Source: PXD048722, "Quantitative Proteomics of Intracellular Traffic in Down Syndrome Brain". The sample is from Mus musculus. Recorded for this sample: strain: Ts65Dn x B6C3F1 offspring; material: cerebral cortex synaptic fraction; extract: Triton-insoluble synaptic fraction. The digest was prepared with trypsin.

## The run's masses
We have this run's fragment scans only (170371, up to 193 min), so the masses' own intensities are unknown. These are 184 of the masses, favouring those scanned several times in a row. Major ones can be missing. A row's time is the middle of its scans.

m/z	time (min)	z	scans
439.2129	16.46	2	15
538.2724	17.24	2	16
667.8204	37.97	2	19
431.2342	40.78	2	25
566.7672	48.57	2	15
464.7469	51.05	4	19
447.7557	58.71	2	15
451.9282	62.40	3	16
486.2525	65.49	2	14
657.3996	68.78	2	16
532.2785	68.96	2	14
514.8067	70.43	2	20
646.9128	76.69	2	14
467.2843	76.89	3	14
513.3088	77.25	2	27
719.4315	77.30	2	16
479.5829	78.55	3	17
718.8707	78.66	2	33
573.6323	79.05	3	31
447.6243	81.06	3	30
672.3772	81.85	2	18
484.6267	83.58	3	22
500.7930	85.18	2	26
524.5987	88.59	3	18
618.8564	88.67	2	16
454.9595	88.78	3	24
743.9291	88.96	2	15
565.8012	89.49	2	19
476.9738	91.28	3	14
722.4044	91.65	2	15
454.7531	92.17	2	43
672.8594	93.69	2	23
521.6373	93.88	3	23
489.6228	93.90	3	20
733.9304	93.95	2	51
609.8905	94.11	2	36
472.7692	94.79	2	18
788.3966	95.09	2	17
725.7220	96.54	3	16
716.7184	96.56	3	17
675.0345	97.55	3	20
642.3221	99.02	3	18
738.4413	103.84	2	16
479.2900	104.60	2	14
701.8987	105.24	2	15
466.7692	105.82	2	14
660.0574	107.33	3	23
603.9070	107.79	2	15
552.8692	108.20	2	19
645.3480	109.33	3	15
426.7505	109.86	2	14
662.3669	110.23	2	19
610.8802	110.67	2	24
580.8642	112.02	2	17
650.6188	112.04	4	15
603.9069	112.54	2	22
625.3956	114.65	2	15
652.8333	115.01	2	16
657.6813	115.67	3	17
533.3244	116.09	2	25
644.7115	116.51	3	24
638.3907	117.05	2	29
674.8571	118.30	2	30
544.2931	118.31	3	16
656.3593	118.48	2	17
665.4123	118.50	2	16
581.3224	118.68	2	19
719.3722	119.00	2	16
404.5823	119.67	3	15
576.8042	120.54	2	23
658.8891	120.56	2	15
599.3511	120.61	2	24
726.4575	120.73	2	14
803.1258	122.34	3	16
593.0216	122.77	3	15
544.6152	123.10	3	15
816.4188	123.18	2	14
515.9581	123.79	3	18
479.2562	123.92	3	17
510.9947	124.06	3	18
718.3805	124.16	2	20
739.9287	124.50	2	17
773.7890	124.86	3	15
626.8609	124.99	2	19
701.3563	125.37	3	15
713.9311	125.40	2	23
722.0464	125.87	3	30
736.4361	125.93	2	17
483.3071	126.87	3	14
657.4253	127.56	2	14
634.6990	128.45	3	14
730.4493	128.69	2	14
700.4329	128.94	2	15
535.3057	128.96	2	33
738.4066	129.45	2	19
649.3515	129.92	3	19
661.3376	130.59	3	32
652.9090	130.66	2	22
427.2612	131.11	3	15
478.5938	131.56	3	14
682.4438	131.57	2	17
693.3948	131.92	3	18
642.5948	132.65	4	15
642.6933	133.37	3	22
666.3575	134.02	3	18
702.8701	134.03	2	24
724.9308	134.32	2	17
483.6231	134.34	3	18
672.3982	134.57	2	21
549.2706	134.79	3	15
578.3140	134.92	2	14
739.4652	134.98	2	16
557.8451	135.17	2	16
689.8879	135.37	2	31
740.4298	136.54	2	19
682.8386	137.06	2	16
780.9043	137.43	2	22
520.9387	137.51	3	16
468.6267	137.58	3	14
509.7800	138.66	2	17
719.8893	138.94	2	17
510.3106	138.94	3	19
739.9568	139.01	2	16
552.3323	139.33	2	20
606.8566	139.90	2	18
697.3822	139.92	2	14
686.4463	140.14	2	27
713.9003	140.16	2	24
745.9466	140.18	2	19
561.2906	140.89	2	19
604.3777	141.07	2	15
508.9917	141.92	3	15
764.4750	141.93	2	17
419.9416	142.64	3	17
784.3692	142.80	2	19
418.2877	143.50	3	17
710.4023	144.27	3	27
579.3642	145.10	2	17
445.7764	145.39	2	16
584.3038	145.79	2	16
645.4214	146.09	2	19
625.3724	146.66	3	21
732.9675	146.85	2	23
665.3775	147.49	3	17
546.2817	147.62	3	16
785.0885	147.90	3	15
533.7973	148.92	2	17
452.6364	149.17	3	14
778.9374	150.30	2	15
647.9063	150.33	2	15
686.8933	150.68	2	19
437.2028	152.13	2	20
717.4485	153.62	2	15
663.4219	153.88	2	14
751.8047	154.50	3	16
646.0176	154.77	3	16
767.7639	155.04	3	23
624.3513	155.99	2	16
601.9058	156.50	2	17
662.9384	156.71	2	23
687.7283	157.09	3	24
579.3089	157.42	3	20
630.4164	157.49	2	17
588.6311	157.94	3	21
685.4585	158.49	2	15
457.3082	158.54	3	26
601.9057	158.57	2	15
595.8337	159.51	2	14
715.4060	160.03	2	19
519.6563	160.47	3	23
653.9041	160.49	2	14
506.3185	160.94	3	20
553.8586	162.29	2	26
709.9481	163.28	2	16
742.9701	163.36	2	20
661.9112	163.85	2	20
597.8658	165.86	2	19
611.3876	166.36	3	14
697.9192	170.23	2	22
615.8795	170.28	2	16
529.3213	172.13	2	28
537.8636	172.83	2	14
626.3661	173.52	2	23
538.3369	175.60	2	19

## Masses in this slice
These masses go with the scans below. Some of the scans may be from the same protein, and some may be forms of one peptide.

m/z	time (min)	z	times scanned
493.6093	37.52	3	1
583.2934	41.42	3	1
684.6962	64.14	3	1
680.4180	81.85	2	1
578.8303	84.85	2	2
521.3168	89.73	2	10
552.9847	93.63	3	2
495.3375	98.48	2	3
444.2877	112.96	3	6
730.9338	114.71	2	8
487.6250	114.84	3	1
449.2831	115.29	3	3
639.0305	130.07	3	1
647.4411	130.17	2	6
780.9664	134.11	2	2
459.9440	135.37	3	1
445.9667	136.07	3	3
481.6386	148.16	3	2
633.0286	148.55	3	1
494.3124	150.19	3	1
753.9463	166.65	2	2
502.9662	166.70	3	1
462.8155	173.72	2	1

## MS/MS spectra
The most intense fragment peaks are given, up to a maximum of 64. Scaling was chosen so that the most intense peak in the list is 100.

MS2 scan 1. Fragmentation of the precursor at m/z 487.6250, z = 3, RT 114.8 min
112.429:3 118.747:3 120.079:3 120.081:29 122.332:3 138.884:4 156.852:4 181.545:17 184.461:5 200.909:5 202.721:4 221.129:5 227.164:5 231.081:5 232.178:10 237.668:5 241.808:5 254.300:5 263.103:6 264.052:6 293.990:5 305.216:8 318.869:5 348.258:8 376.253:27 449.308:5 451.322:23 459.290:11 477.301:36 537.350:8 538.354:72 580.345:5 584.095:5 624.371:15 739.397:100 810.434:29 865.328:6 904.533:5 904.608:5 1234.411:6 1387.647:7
Peak annotations: y1 451.322, y2 538.354, b1 376.253, b2 477.301, b3 624.371, b4 739.397, b5 810.434, b2-H2O 459.290, a1 348.258, a2 449.308, internal FD 263.103, imm. F 120.081, cleaved tag 305.216
Potential peptides: {"[TMTpro]-ATFDAISK[TMTpro]": "secure"}
From: Small ribosomal subunit protein uS5 (Rps2, P25444)

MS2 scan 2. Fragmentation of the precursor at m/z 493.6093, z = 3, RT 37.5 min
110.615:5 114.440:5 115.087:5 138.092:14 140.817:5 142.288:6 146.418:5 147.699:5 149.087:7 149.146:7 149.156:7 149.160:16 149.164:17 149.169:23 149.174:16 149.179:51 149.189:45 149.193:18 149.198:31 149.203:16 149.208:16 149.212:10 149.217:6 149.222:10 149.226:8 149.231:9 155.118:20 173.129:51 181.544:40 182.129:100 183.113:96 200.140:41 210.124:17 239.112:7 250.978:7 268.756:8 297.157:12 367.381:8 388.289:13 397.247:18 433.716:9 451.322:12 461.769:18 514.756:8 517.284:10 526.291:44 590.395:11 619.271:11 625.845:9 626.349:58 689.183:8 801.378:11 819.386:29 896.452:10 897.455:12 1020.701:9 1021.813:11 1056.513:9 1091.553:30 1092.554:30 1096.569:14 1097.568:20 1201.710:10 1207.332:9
Peak annotations: nothing assigned
Potential peptides: none found

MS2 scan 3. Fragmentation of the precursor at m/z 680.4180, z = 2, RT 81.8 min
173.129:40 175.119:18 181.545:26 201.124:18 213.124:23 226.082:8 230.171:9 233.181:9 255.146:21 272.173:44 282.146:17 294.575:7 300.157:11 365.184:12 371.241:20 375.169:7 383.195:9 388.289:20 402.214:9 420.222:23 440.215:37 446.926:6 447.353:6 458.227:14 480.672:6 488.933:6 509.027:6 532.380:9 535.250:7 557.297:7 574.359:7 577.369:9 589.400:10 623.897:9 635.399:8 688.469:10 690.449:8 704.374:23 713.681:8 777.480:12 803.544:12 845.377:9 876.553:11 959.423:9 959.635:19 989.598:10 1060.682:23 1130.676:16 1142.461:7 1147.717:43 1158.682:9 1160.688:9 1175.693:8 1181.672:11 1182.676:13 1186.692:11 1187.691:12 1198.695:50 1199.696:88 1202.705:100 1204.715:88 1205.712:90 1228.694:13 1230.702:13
Peak annotations: y1 175.119, y2 272.173, y3 371.241, y4 803.544, y6 959.635, y7 1060.682, y8 1147.717, y8^2 574.359, y9^2 623.897, b2 213.124, b3 300.157, b5 458.227, b6 557.297, b7 989.598, y2-NH3 255.146, b3-H2O 282.146, b4-H2O 383.195, b5-H2O 440.215, internal GVK[TMTpro] 589.400, internal GVK[TMTpro]V 688.469, internal TGVK[TMTpro] 690.449
Potential peptides: {"[Acetyl]-AVSTGVK[TMTpro]VPR": "secure"}
From: Ubiquitin-conjugating enzyme E2 variant 2 (Ube2v2, Q9D2M8)

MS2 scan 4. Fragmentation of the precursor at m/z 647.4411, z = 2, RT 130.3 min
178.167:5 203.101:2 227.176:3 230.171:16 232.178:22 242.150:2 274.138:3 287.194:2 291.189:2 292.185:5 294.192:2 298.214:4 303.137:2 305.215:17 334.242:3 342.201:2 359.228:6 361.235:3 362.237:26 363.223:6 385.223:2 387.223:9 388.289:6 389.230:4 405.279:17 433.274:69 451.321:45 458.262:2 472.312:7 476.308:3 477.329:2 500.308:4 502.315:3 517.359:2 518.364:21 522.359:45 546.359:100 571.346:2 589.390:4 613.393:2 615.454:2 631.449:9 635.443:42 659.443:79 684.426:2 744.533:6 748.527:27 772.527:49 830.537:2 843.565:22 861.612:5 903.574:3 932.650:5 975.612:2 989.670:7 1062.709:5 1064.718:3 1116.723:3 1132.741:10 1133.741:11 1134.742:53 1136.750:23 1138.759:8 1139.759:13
Peak annotations: y1 451.321, y2 522.359, y3 635.443, y4 748.527, y5 861.612, y6 932.650, b1 362.237, b2 433.274, b3 546.359, b4 659.443, b5 772.527, b6 843.565, a1 334.242, a2 405.279, a3 518.364, a4 631.449, a5 744.533, internal II 227.176, internal AII 298.214, cleaved tag 305.215
Potential peptides: {"[TMTpro]-GAIILAK[TMTpro]": "secure"}
From: Small ribosomal subunit protein uS5 (Rps2, P25444)

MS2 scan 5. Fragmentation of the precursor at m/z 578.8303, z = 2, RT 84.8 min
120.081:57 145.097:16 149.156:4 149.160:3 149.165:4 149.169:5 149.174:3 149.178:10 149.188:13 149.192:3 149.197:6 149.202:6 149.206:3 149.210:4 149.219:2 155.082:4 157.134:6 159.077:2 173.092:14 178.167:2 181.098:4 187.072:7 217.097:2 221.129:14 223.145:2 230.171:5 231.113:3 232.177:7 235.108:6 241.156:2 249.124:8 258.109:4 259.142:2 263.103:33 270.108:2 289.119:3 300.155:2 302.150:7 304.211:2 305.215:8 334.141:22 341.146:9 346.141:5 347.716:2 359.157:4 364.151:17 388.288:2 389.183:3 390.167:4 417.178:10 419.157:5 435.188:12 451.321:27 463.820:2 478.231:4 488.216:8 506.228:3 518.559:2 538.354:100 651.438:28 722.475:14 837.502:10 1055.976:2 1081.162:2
Compared with scan 1, this peptide measures about 304.21 Da lighter. Shared peaks include that scan's y1 and y2. Moved by the same mass: scan 1's b2 to 173.092, b4 to 435.188, b5 to 506.228.
Peak annotations: y1 451.321, y2 538.354, y3 651.438, y4 722.475, y5 837.502, b2 173.092, b4 435.188, b5 506.228, b2-H2O 155.082, b3-H2O 302.150, b4-H2O 417.178, b5-H2O 488.216, a2 145.097, a5 478.231, internal DA-CO 159.077, internal DA 187.072, internal TF-CO 221.129, internal TF-H2O 231.113, internal FD-CO 235.108, internal TF 249.124, internal FD 263.103, internal DAI 300.155, internal FDA 334.141, internal TFD-H2O 346.141, internal TFD 364.151, imm. F 120.081, cleaved tag 305.215
Potential peptides: {"ATFDAISK[TMTpro]": "secure"}
From: Small ribosomal subunit protein uS5 (Rps2, P25444)

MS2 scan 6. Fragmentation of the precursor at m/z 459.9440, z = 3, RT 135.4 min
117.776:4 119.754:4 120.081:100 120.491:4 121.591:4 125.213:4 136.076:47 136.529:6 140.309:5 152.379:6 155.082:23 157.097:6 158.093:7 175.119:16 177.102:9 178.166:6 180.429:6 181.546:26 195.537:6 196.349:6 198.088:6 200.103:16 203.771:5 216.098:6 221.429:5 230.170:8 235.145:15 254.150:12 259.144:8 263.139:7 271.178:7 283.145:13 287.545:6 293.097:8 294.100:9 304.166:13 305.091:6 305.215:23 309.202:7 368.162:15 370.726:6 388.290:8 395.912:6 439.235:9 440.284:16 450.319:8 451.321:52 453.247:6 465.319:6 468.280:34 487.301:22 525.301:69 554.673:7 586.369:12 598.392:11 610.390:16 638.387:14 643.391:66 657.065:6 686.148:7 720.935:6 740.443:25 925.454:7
Peak annotations: y1 175.119, y4 487.301, y5 586.369, y6 643.391, y7 740.443, y7^2 370.726, b1 468.280, b2 525.301, b3 638.387, y1-NH3 158.093, y2-NH3 271.178, a1 440.284, a3 610.390, internal PGV 254.150, internal PGVAQ 453.247, imm. Y 136.076, cleaved tag 305.215
Potential peptides: {"[TMTpro]-YGLPGVAQLR": "secure"}
From: Endonuclease G, mitochondrial (Endog, O08600)

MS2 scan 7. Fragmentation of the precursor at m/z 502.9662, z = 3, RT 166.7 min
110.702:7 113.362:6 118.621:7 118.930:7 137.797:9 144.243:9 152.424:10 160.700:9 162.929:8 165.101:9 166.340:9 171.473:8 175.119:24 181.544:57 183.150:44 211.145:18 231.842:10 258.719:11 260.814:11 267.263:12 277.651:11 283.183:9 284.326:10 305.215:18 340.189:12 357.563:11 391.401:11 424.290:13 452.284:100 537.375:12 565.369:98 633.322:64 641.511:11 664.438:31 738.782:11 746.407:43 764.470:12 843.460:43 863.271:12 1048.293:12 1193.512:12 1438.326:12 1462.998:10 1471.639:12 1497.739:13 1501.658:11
Peak annotations: y1 175.119, y5 633.322, y6 746.407, y7 843.460, b1 452.284, b2 565.369, b3 664.438, a1 424.290, a2 537.375, internal PI-CO 183.150, internal PI 211.145, internal PIE 340.189, cleaved tag 305.215
Potential peptides: {"[TMTpro]-FLVPIESIER": "secure"}
From: Endonuclease G, mitochondrial (Endog, O08600)

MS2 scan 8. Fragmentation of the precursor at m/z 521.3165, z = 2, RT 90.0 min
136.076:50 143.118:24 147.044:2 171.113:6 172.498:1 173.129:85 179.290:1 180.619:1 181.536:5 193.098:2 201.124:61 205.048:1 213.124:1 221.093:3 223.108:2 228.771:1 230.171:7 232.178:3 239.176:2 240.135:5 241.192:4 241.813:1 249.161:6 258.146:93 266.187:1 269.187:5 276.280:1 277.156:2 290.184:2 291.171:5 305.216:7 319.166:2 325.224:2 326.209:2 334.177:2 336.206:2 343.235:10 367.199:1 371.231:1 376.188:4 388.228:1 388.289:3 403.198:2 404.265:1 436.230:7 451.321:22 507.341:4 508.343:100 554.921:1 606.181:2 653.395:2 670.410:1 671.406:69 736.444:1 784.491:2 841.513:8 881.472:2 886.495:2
Peak annotations: y1 451.321, y2 508.343, y3 671.406, y4 784.491, y5 841.513, b2 201.124, b3 258.146, b4 371.231, y3-H2O 653.395, b3-H2O 240.135, a2 173.129, a4 343.235, internal LG-CO 143.118, internal LG 171.113, internal YG-CO 193.098, internal YG 221.093, internal LY-CO 249.161, internal LY 277.156, internal GLY 334.177, imm. Y 136.076, cleaved tag 305.216
Potential peptides: {"SLGLYGK[TMTpro]": "probable"}
From: Glutathione S-transferase P 2 (Gstp2, P46425) (or a close relative)

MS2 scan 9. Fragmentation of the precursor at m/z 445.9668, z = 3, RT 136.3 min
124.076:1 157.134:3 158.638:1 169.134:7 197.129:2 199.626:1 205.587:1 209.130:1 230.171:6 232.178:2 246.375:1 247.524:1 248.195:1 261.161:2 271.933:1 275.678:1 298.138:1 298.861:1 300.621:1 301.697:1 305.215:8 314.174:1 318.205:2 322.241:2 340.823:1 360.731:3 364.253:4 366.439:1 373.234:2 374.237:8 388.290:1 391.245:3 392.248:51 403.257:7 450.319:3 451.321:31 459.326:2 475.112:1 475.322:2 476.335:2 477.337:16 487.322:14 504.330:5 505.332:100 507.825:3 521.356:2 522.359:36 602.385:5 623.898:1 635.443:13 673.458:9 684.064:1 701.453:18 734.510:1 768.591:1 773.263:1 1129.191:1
Peak annotations: y1 451.321, y2 522.359, y3 635.443, y4 734.510, b1 392.248, b2 505.332, b3 602.385, b4 701.453, b2-H2O 487.322, a1 364.253, a2 477.337, a4 673.458, internal PV-CO 169.134, internal PV 197.129, cleaved tag 305.215
Potential peptides: {"[TMTpro]-SIPVLAK[TMTpro]": "secure"}
From: Ubiquitin-conjugating enzyme E2 variant 2 (Ube2v2, Q9D2M8)

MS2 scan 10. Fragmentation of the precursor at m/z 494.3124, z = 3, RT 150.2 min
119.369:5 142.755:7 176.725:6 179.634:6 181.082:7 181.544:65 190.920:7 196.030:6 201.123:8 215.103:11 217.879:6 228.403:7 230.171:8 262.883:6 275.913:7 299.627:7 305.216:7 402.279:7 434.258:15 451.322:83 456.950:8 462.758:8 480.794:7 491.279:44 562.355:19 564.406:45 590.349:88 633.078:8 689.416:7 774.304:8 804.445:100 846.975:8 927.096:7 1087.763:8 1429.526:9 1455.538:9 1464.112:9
Peak annotations: y1 451.322, y2 564.406, b1 434.258, b2 491.279, b3 590.349, b4 689.416, b5 804.445, a3 562.355, internal VD 215.103, cleaved tag 305.216
Potential peptides: {"[TMTpro]-EGVVDILK[TMTpro]": "secure"}
From: Tyrosine-protein phosphatase non-receptor type 5 (Ptpn5, P54830)

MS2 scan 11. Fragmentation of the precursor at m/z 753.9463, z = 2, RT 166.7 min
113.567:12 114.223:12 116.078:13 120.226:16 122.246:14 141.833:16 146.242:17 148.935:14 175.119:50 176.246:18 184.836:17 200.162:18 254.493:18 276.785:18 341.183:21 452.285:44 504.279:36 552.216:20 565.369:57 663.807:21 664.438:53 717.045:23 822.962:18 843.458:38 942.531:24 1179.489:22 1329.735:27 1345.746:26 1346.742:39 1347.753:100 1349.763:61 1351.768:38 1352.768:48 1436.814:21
Same neutral mass as scan 7, in a different charge state and at about the same time. Shared peaks include that scan's b1, b2, b3, y1 and y7.
Peak annotations: y1 175.119, y4 504.279, y7 843.458, y8 942.531, b1 452.285, b2 565.369, b3 664.438
Potential peptides: {"[TMTpro]-FLVPIESIER": "secure"}
From: Endonuclease G, mitochondrial (Endog, O08600)

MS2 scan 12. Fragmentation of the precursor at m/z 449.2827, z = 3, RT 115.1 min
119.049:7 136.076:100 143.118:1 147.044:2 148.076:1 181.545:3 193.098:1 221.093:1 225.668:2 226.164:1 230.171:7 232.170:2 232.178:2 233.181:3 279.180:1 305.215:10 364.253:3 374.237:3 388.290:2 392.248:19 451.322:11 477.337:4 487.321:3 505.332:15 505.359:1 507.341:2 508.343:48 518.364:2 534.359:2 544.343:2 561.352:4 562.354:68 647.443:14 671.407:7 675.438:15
Relative to scan 8, the neutral mass is about 304.21 Da heavier. Recurring here: that scan's y1, y2 and y3. Shifted by that mass: that scan's b2 to 505.332, b3 to 562.354, b4 to 675.438.
Peak annotations: y1 451.322, y1^2 226.164, y2 508.343, y3 671.407, b1 392.248, b2 505.332, b3 562.354, b4 675.438, b2-H2O 487.321, b3-H2O 544.343, a1 364.253, a2 477.337, a3 534.359, a4 647.443, internal YG-CO 193.098, internal YG 221.093, imm. Y 136.076, cleaved tag 305.215
Potential peptides: {"[TMTpro]-SLGLYGK[TMTpro]": "secure"}
From: Glutathione S-transferase P 2 (Gstp2, P46425) (or a close relative)

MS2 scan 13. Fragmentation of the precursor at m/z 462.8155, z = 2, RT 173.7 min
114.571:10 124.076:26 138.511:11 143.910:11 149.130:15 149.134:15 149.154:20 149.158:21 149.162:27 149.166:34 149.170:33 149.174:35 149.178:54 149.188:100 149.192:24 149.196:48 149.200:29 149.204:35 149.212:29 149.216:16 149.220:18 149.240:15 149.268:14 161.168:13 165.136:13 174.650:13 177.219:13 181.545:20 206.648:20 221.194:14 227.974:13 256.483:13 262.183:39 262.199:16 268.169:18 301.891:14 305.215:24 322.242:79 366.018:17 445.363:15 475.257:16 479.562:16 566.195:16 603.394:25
Peak annotations: nothing assigned
Potential peptides: unassigned

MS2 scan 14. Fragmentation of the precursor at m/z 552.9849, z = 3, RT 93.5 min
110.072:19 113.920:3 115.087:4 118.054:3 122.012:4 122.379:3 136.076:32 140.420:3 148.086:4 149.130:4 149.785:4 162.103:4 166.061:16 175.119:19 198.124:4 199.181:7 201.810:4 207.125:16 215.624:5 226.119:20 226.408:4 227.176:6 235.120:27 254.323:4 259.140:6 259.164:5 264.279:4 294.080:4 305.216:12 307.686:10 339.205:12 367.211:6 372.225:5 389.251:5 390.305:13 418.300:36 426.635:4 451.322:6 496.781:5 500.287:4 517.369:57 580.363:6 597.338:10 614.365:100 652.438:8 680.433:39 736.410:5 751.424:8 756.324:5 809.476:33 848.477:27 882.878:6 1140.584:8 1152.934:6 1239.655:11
Peak annotations: y1 175.119, y3 389.251, y5 614.365, y5^2 307.686, y6 751.424, y7 848.477, y9 1140.584, y10 1239.655, b1 418.300, b2 517.369, b3 680.433, b4 809.476, y2-NH3 259.140, y3-NH3 372.225, y4-NH3 500.287, y5-NH3 597.338, y6-H2O^2 367.211, a1 390.305, a3 652.438, internal PQ-CO 198.124, internal PH-CO 207.125, internal PQ 226.119, internal PH 235.120, internal PQL 339.205, imm. H 110.072, imm. Y 136.076, cleaved tag 305.216
Potential peptides: {"[TMTpro]-IVYEPHPQLTR": "secure"}
From: Autophagy-related protein 2 homolog B (Atg2b, Q80XK6)

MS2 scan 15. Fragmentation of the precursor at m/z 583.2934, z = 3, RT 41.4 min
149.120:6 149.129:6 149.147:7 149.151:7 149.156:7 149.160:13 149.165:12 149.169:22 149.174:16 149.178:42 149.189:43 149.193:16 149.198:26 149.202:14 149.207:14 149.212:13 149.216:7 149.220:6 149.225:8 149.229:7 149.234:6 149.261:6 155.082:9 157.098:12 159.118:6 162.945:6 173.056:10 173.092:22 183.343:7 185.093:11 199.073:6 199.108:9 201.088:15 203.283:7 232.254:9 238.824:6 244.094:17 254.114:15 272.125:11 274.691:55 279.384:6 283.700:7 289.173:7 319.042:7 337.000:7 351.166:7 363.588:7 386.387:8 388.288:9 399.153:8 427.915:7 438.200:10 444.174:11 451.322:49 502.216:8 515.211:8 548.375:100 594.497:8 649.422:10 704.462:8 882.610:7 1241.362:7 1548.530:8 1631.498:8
Peak annotations: y1 451.322, y2 548.375, y2^2 274.691, y3 649.422, b2 201.088, b5 444.174, b6 515.211, a2 173.092, internal DGA 244.094, internal SPS-H2O 254.114, internal SPS 272.125, internal PSSET 502.216
Potential peptides: {"AEDGAAPSPSSETPK[TMTpro]": "probable"}
From: Myristoylated alanine-rich C-kinase substrate (Marcks, P26645)

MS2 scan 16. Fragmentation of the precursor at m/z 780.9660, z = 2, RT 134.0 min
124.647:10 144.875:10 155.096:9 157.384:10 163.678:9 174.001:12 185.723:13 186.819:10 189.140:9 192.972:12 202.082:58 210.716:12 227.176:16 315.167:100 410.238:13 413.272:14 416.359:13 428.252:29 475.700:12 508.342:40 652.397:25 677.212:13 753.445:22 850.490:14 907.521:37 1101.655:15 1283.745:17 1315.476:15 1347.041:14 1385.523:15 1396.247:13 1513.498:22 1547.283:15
Peak annotations: y2 508.342, y4 652.397, y5 753.445, y7 907.521, b2 202.082, b3 315.167, b4 428.252, b4-H2O 410.238, internal IL 227.176
Potential peptides: {"SNILLLGPTGSGK[TMTpro]": "secure"}
From: ATP-dependent clpX-like chaperone, mitochondrial (Clpx, Q9JHS4)

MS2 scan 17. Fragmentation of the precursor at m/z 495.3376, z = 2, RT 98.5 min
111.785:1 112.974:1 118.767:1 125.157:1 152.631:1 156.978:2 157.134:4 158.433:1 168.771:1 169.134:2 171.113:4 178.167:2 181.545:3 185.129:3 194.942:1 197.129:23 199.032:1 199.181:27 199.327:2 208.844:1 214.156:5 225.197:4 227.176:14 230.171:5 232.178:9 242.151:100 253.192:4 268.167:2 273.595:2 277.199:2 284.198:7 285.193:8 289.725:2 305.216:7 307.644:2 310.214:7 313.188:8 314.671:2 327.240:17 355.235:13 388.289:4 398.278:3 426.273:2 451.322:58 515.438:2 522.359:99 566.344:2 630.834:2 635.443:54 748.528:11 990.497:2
Compared with scan 4, this peptide measures about 304.21 Da lighter. Shared peaks include scan 4's y1, y2, y3 and y4. Shifted by that mass: that scan's b3 to 242.151, b4 to 355.235.
Peak annotations: y1 451.322, y2 522.359, y3 635.443, y4 748.528, b3 242.151, b4 355.235, a3 214.156, a4 327.240, internal AI-CO 157.134, internal AI 185.129, internal II-CO 199.181, internal II 227.176, cleaved tag 305.216
Potential peptides: {"GAIILAK[TMTpro]": "probable"}
From: Small ribosomal subunit protein uS5 (Rps2, P25444)

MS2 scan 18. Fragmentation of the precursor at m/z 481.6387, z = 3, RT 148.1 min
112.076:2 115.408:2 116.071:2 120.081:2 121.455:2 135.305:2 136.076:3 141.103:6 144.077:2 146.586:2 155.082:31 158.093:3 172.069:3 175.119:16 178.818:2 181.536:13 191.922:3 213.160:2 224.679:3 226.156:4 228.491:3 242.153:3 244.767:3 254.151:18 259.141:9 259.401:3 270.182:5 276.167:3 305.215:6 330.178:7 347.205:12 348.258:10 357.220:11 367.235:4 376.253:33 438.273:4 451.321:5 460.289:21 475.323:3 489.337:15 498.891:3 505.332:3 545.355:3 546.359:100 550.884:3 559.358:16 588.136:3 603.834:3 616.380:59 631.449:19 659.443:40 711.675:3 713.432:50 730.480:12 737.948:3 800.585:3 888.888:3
Peak annotations: y1 175.119, y2 276.167, y3 347.205, y4 460.289, y5 559.358, y6 616.380, y7 713.432, y7^2 357.220, b1 376.253, b2 489.337, b3 546.359, b4 659.443, b5 730.480, y1-NH3 158.093, y2-NH3 259.141, y3-NH3 330.178, a1 348.258, a4 631.449, internal PG 155.082, internal VL 213.160, internal PGV 254.151, internal GVL 270.182, internal PGVL 367.235, internal PGVLA 438.273, cleaved tag 305.215
Potential peptides: {"[TMTpro]-ALGLAPGVLATR": "secure"}
From: Immunity-related GTPase family Q protein (Irgq, Q8VIM9)

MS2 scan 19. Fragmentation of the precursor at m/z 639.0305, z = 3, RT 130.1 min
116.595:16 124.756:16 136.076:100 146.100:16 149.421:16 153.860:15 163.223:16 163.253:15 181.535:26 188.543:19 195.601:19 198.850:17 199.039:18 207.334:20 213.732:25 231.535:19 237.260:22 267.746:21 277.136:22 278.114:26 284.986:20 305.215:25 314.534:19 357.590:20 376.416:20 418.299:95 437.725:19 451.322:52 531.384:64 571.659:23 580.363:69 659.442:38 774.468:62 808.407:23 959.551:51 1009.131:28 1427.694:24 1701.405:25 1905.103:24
Peak annotations: y1 451.322, y2 580.363, b1 418.299, b2 531.384, b3 659.442, b4 774.468, b6 959.551, internal NY 278.114, imm. Y 136.076, cleaved tag 305.215
Potential peptides: {"[TMTpro]-LLQDANYNVEK[TMTpro]": "secure"}
From: ATP-dependent clpX-like chaperone, mitochondrial (Clpx, Q9JHS4)

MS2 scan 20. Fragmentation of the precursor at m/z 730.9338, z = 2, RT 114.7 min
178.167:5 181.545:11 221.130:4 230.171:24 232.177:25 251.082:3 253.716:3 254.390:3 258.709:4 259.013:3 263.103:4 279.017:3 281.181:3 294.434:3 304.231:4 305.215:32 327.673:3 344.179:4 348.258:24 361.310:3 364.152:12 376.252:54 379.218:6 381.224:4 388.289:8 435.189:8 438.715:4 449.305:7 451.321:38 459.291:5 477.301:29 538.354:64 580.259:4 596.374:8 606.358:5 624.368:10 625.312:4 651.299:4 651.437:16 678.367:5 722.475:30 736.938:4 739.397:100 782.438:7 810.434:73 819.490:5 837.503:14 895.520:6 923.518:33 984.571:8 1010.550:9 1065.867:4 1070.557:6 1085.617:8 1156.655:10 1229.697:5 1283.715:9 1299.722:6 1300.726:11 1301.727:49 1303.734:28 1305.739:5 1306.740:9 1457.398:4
The same neutral mass as scan 1, at another charge and at about the same time. Recurring here: that scan's b1, b2, b3, b4, b5, y1 and y2.
Peak annotations: y1 451.321, y2 538.354, y3 651.437, y4 722.475, y5 837.503, y6 984.571, y7 1085.617, b1 376.252, b2 477.301, b3 624.368, b4 739.397, b5 810.434, b6 923.518, b7 1010.550, y5-H2O 819.490, b2-H2O 459.291, b3-H2O 606.358, a1 348.258, a2 449.305, a3 596.374, a5 782.438, a6 895.520, internal FD 263.103, internal TFD 364.152, internal TFDA 435.189, cleaved tag 305.215
Potential peptides: {"[TMTpro]-ATFDAISK[TMTpro]": "secure"}
From: Small ribosomal subunit protein uS5 (Rps2, P25444)

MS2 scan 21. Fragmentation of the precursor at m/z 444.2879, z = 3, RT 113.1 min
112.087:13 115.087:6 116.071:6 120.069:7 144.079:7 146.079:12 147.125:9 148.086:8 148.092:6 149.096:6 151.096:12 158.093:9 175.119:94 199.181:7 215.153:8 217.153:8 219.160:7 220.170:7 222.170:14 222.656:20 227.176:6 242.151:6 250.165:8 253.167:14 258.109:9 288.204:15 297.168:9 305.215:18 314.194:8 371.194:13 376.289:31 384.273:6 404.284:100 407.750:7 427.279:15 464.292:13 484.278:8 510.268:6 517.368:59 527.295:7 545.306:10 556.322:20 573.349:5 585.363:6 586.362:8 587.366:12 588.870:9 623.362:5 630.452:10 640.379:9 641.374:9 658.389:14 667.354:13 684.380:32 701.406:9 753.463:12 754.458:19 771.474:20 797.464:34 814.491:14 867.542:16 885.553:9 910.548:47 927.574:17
Peak annotations: y1 175.119, y3^2 222.656, y4 573.349, y5 701.406, y6 814.491, y6^2 407.750, y7 927.574, y7^2 464.292, b1 404.284, b2 517.368, b3 630.452, y1-NH3 158.093, y2-NH3 314.194, y3-NH3 427.279, y4-NH3 556.322, y5-NH3 684.380, y6-NH3 797.464, y7-NH3 910.548, a1 376.289, internal IL-CO 199.181, internal IL 227.176, internal LQ 242.151, internal QE 258.109, internal LQE 371.194, internal ILQE 484.278, internal QELR 527.295, imm. R-NH3 112.087, cleaved tag 305.215
Potential peptides: {"[TMTpro]-VILQELRR": "secure"}
From: Ubiquitin-conjugating enzyme E2 variant 2 (Ube2v2, Q9D2M8) (or a close relative)

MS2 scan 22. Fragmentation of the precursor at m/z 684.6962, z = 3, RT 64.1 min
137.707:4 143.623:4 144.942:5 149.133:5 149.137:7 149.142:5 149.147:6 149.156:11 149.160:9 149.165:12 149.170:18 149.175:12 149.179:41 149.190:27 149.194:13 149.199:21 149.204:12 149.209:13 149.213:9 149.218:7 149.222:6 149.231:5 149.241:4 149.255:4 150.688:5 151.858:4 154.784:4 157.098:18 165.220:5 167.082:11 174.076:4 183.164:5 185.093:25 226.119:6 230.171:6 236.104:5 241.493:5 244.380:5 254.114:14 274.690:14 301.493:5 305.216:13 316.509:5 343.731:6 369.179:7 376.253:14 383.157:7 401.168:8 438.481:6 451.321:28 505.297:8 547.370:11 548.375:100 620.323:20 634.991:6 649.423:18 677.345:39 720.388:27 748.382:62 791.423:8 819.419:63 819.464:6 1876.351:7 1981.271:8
Compared with scan 15, this peptide measures about 304.21 Da heavier. Recurring here: that scan's y1, y2, y2^2 and y3. Shifted by that mass: scan 15's b2 to 505.297, b5 to 748.382, b6 to 819.419.
Peak annotations: y1 451.321, y2 548.375, y2^2 274.690, y3 649.423, b1 376.253, b2 505.297, b3 620.323, b4 677.345, b5 748.382, b6 819.419, a5 720.388, a6 791.423, internal PS-CO 157.098, internal PS-H2O 167.082, internal PS 185.093, internal PSPS 369.179, internal PSSE 401.168, cleaved tag 305.216
Potential peptides: {"[TMTpro]-AEDGAAPSPSSETPK[TMTpro]": "secure"}
From: Myristoylated alanine-rich C-kinase substrate (Marcks, P26645)

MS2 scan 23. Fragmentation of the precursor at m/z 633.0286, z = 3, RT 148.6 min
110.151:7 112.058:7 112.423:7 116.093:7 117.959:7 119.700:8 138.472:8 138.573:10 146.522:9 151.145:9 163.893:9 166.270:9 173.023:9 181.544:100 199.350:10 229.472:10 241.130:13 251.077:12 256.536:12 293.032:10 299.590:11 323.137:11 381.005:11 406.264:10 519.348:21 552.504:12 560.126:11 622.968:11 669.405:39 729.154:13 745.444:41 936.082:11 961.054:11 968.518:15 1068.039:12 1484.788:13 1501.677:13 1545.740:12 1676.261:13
Peak annotations: y6 669.405, y9 968.518, b1 406.264, b2 519.348, b4 745.444
Potential peptides: {"[TMTpro]-TLPEIAPSDPVQIGR": "probable"}
From: Autophagy-related protein 2 homolog B (Atg2b, Q80XK6)

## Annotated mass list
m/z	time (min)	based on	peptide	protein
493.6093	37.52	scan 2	no label	-
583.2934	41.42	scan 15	AEDGAAPSPSSETPK[TMTpro]	Marcks
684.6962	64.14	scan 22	[TMTpro]-AEDGAAPSPSSETPK[TMTpro]	Marcks
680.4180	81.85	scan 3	[Acetyl]-AVSTGVK[TMTpro]VPR	Ube2v2
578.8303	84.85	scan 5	ATFDAISK[TMTpro]	Rps2
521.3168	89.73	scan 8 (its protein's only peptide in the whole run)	SLGLYGK[TMTpro]	Gstp2 (or a close relative) (rests on one peptide)
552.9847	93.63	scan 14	[TMTpro]-IVYEPHPQLTR	Atg2b
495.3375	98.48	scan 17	GAIILAK[TMTpro]	Rps2
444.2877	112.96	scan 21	[TMTpro]-VILQELRR	Ube2v2 (or a close relative)
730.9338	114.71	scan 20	[TMTpro]-ATFDAISK[TMTpro]	Rps2
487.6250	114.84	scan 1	[TMTpro]-ATFDAISK[TMTpro]	Rps2
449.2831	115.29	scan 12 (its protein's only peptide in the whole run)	[TMTpro]-SLGLYGK[TMTpro]	Gstp2 (or a close relative) (rests on one peptide)
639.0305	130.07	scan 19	[TMTpro]-LLQDANYNVEK[TMTpro]	Clpx
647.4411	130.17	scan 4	[TMTpro]-GAIILAK[TMTpro]	Rps2
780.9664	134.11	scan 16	SNILLLGPTGSGK[TMTpro]	Clpx
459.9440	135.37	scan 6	[TMTpro]-YGLPGVAQLR	Endog
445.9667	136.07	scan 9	[TMTpro]-SIPVLAK[TMTpro]	Ube2v2
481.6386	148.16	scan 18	[TMTpro]-ALGLAPGVLATR	Irgq
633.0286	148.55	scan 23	[TMTpro]-TLPEIAPSDPVQIGR	Atg2b
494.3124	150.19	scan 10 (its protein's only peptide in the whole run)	[TMTpro]-EGVVDILK[TMTpro]	Ptpn5 (rests on one peptide)
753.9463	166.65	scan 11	[TMTpro]-FLVPIESIER	Endog
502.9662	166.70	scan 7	[TMTpro]-FLVPIESIER	Endog
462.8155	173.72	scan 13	no label	-

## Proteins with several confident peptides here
- Scans 1, 4, 5, 17 and 20: 2 peptides of Small ribosomal subunit protein uS5 (Rps2, P25444). These scans cover residues 153-159 and 239-246 of its 293 residues.
- Scans 3, 9 and 21: 3 peptides of Ubiquitin-conjugating enzyme E2 variant 2 (Ube2v2, Q9D2M8). These scans cover residues 2-11, 102-108 and 117-124 of its 145 residues. 1 of the peptides could also come from a close relative.
- Scans 6, 7 and 11: 2 peptides of Endonuclease G, mitochondrial (Endog, O08600). These scans cover residues 64-73 and 260-269 of its 294 residues.
- Scans 14 and 23: 2 peptides of Autophagy-related protein 2 homolog B (Atg2b, Q80XK6). These scans cover residues 262-287 of its 2075 residues.
- Scans 16 and 19: 2 peptides of ATP-dependent clpX-like chaperone, mitochondrial (Clpx, Q9JHS4). These scans cover residues 288-300 and 340-350 of its 634 residues.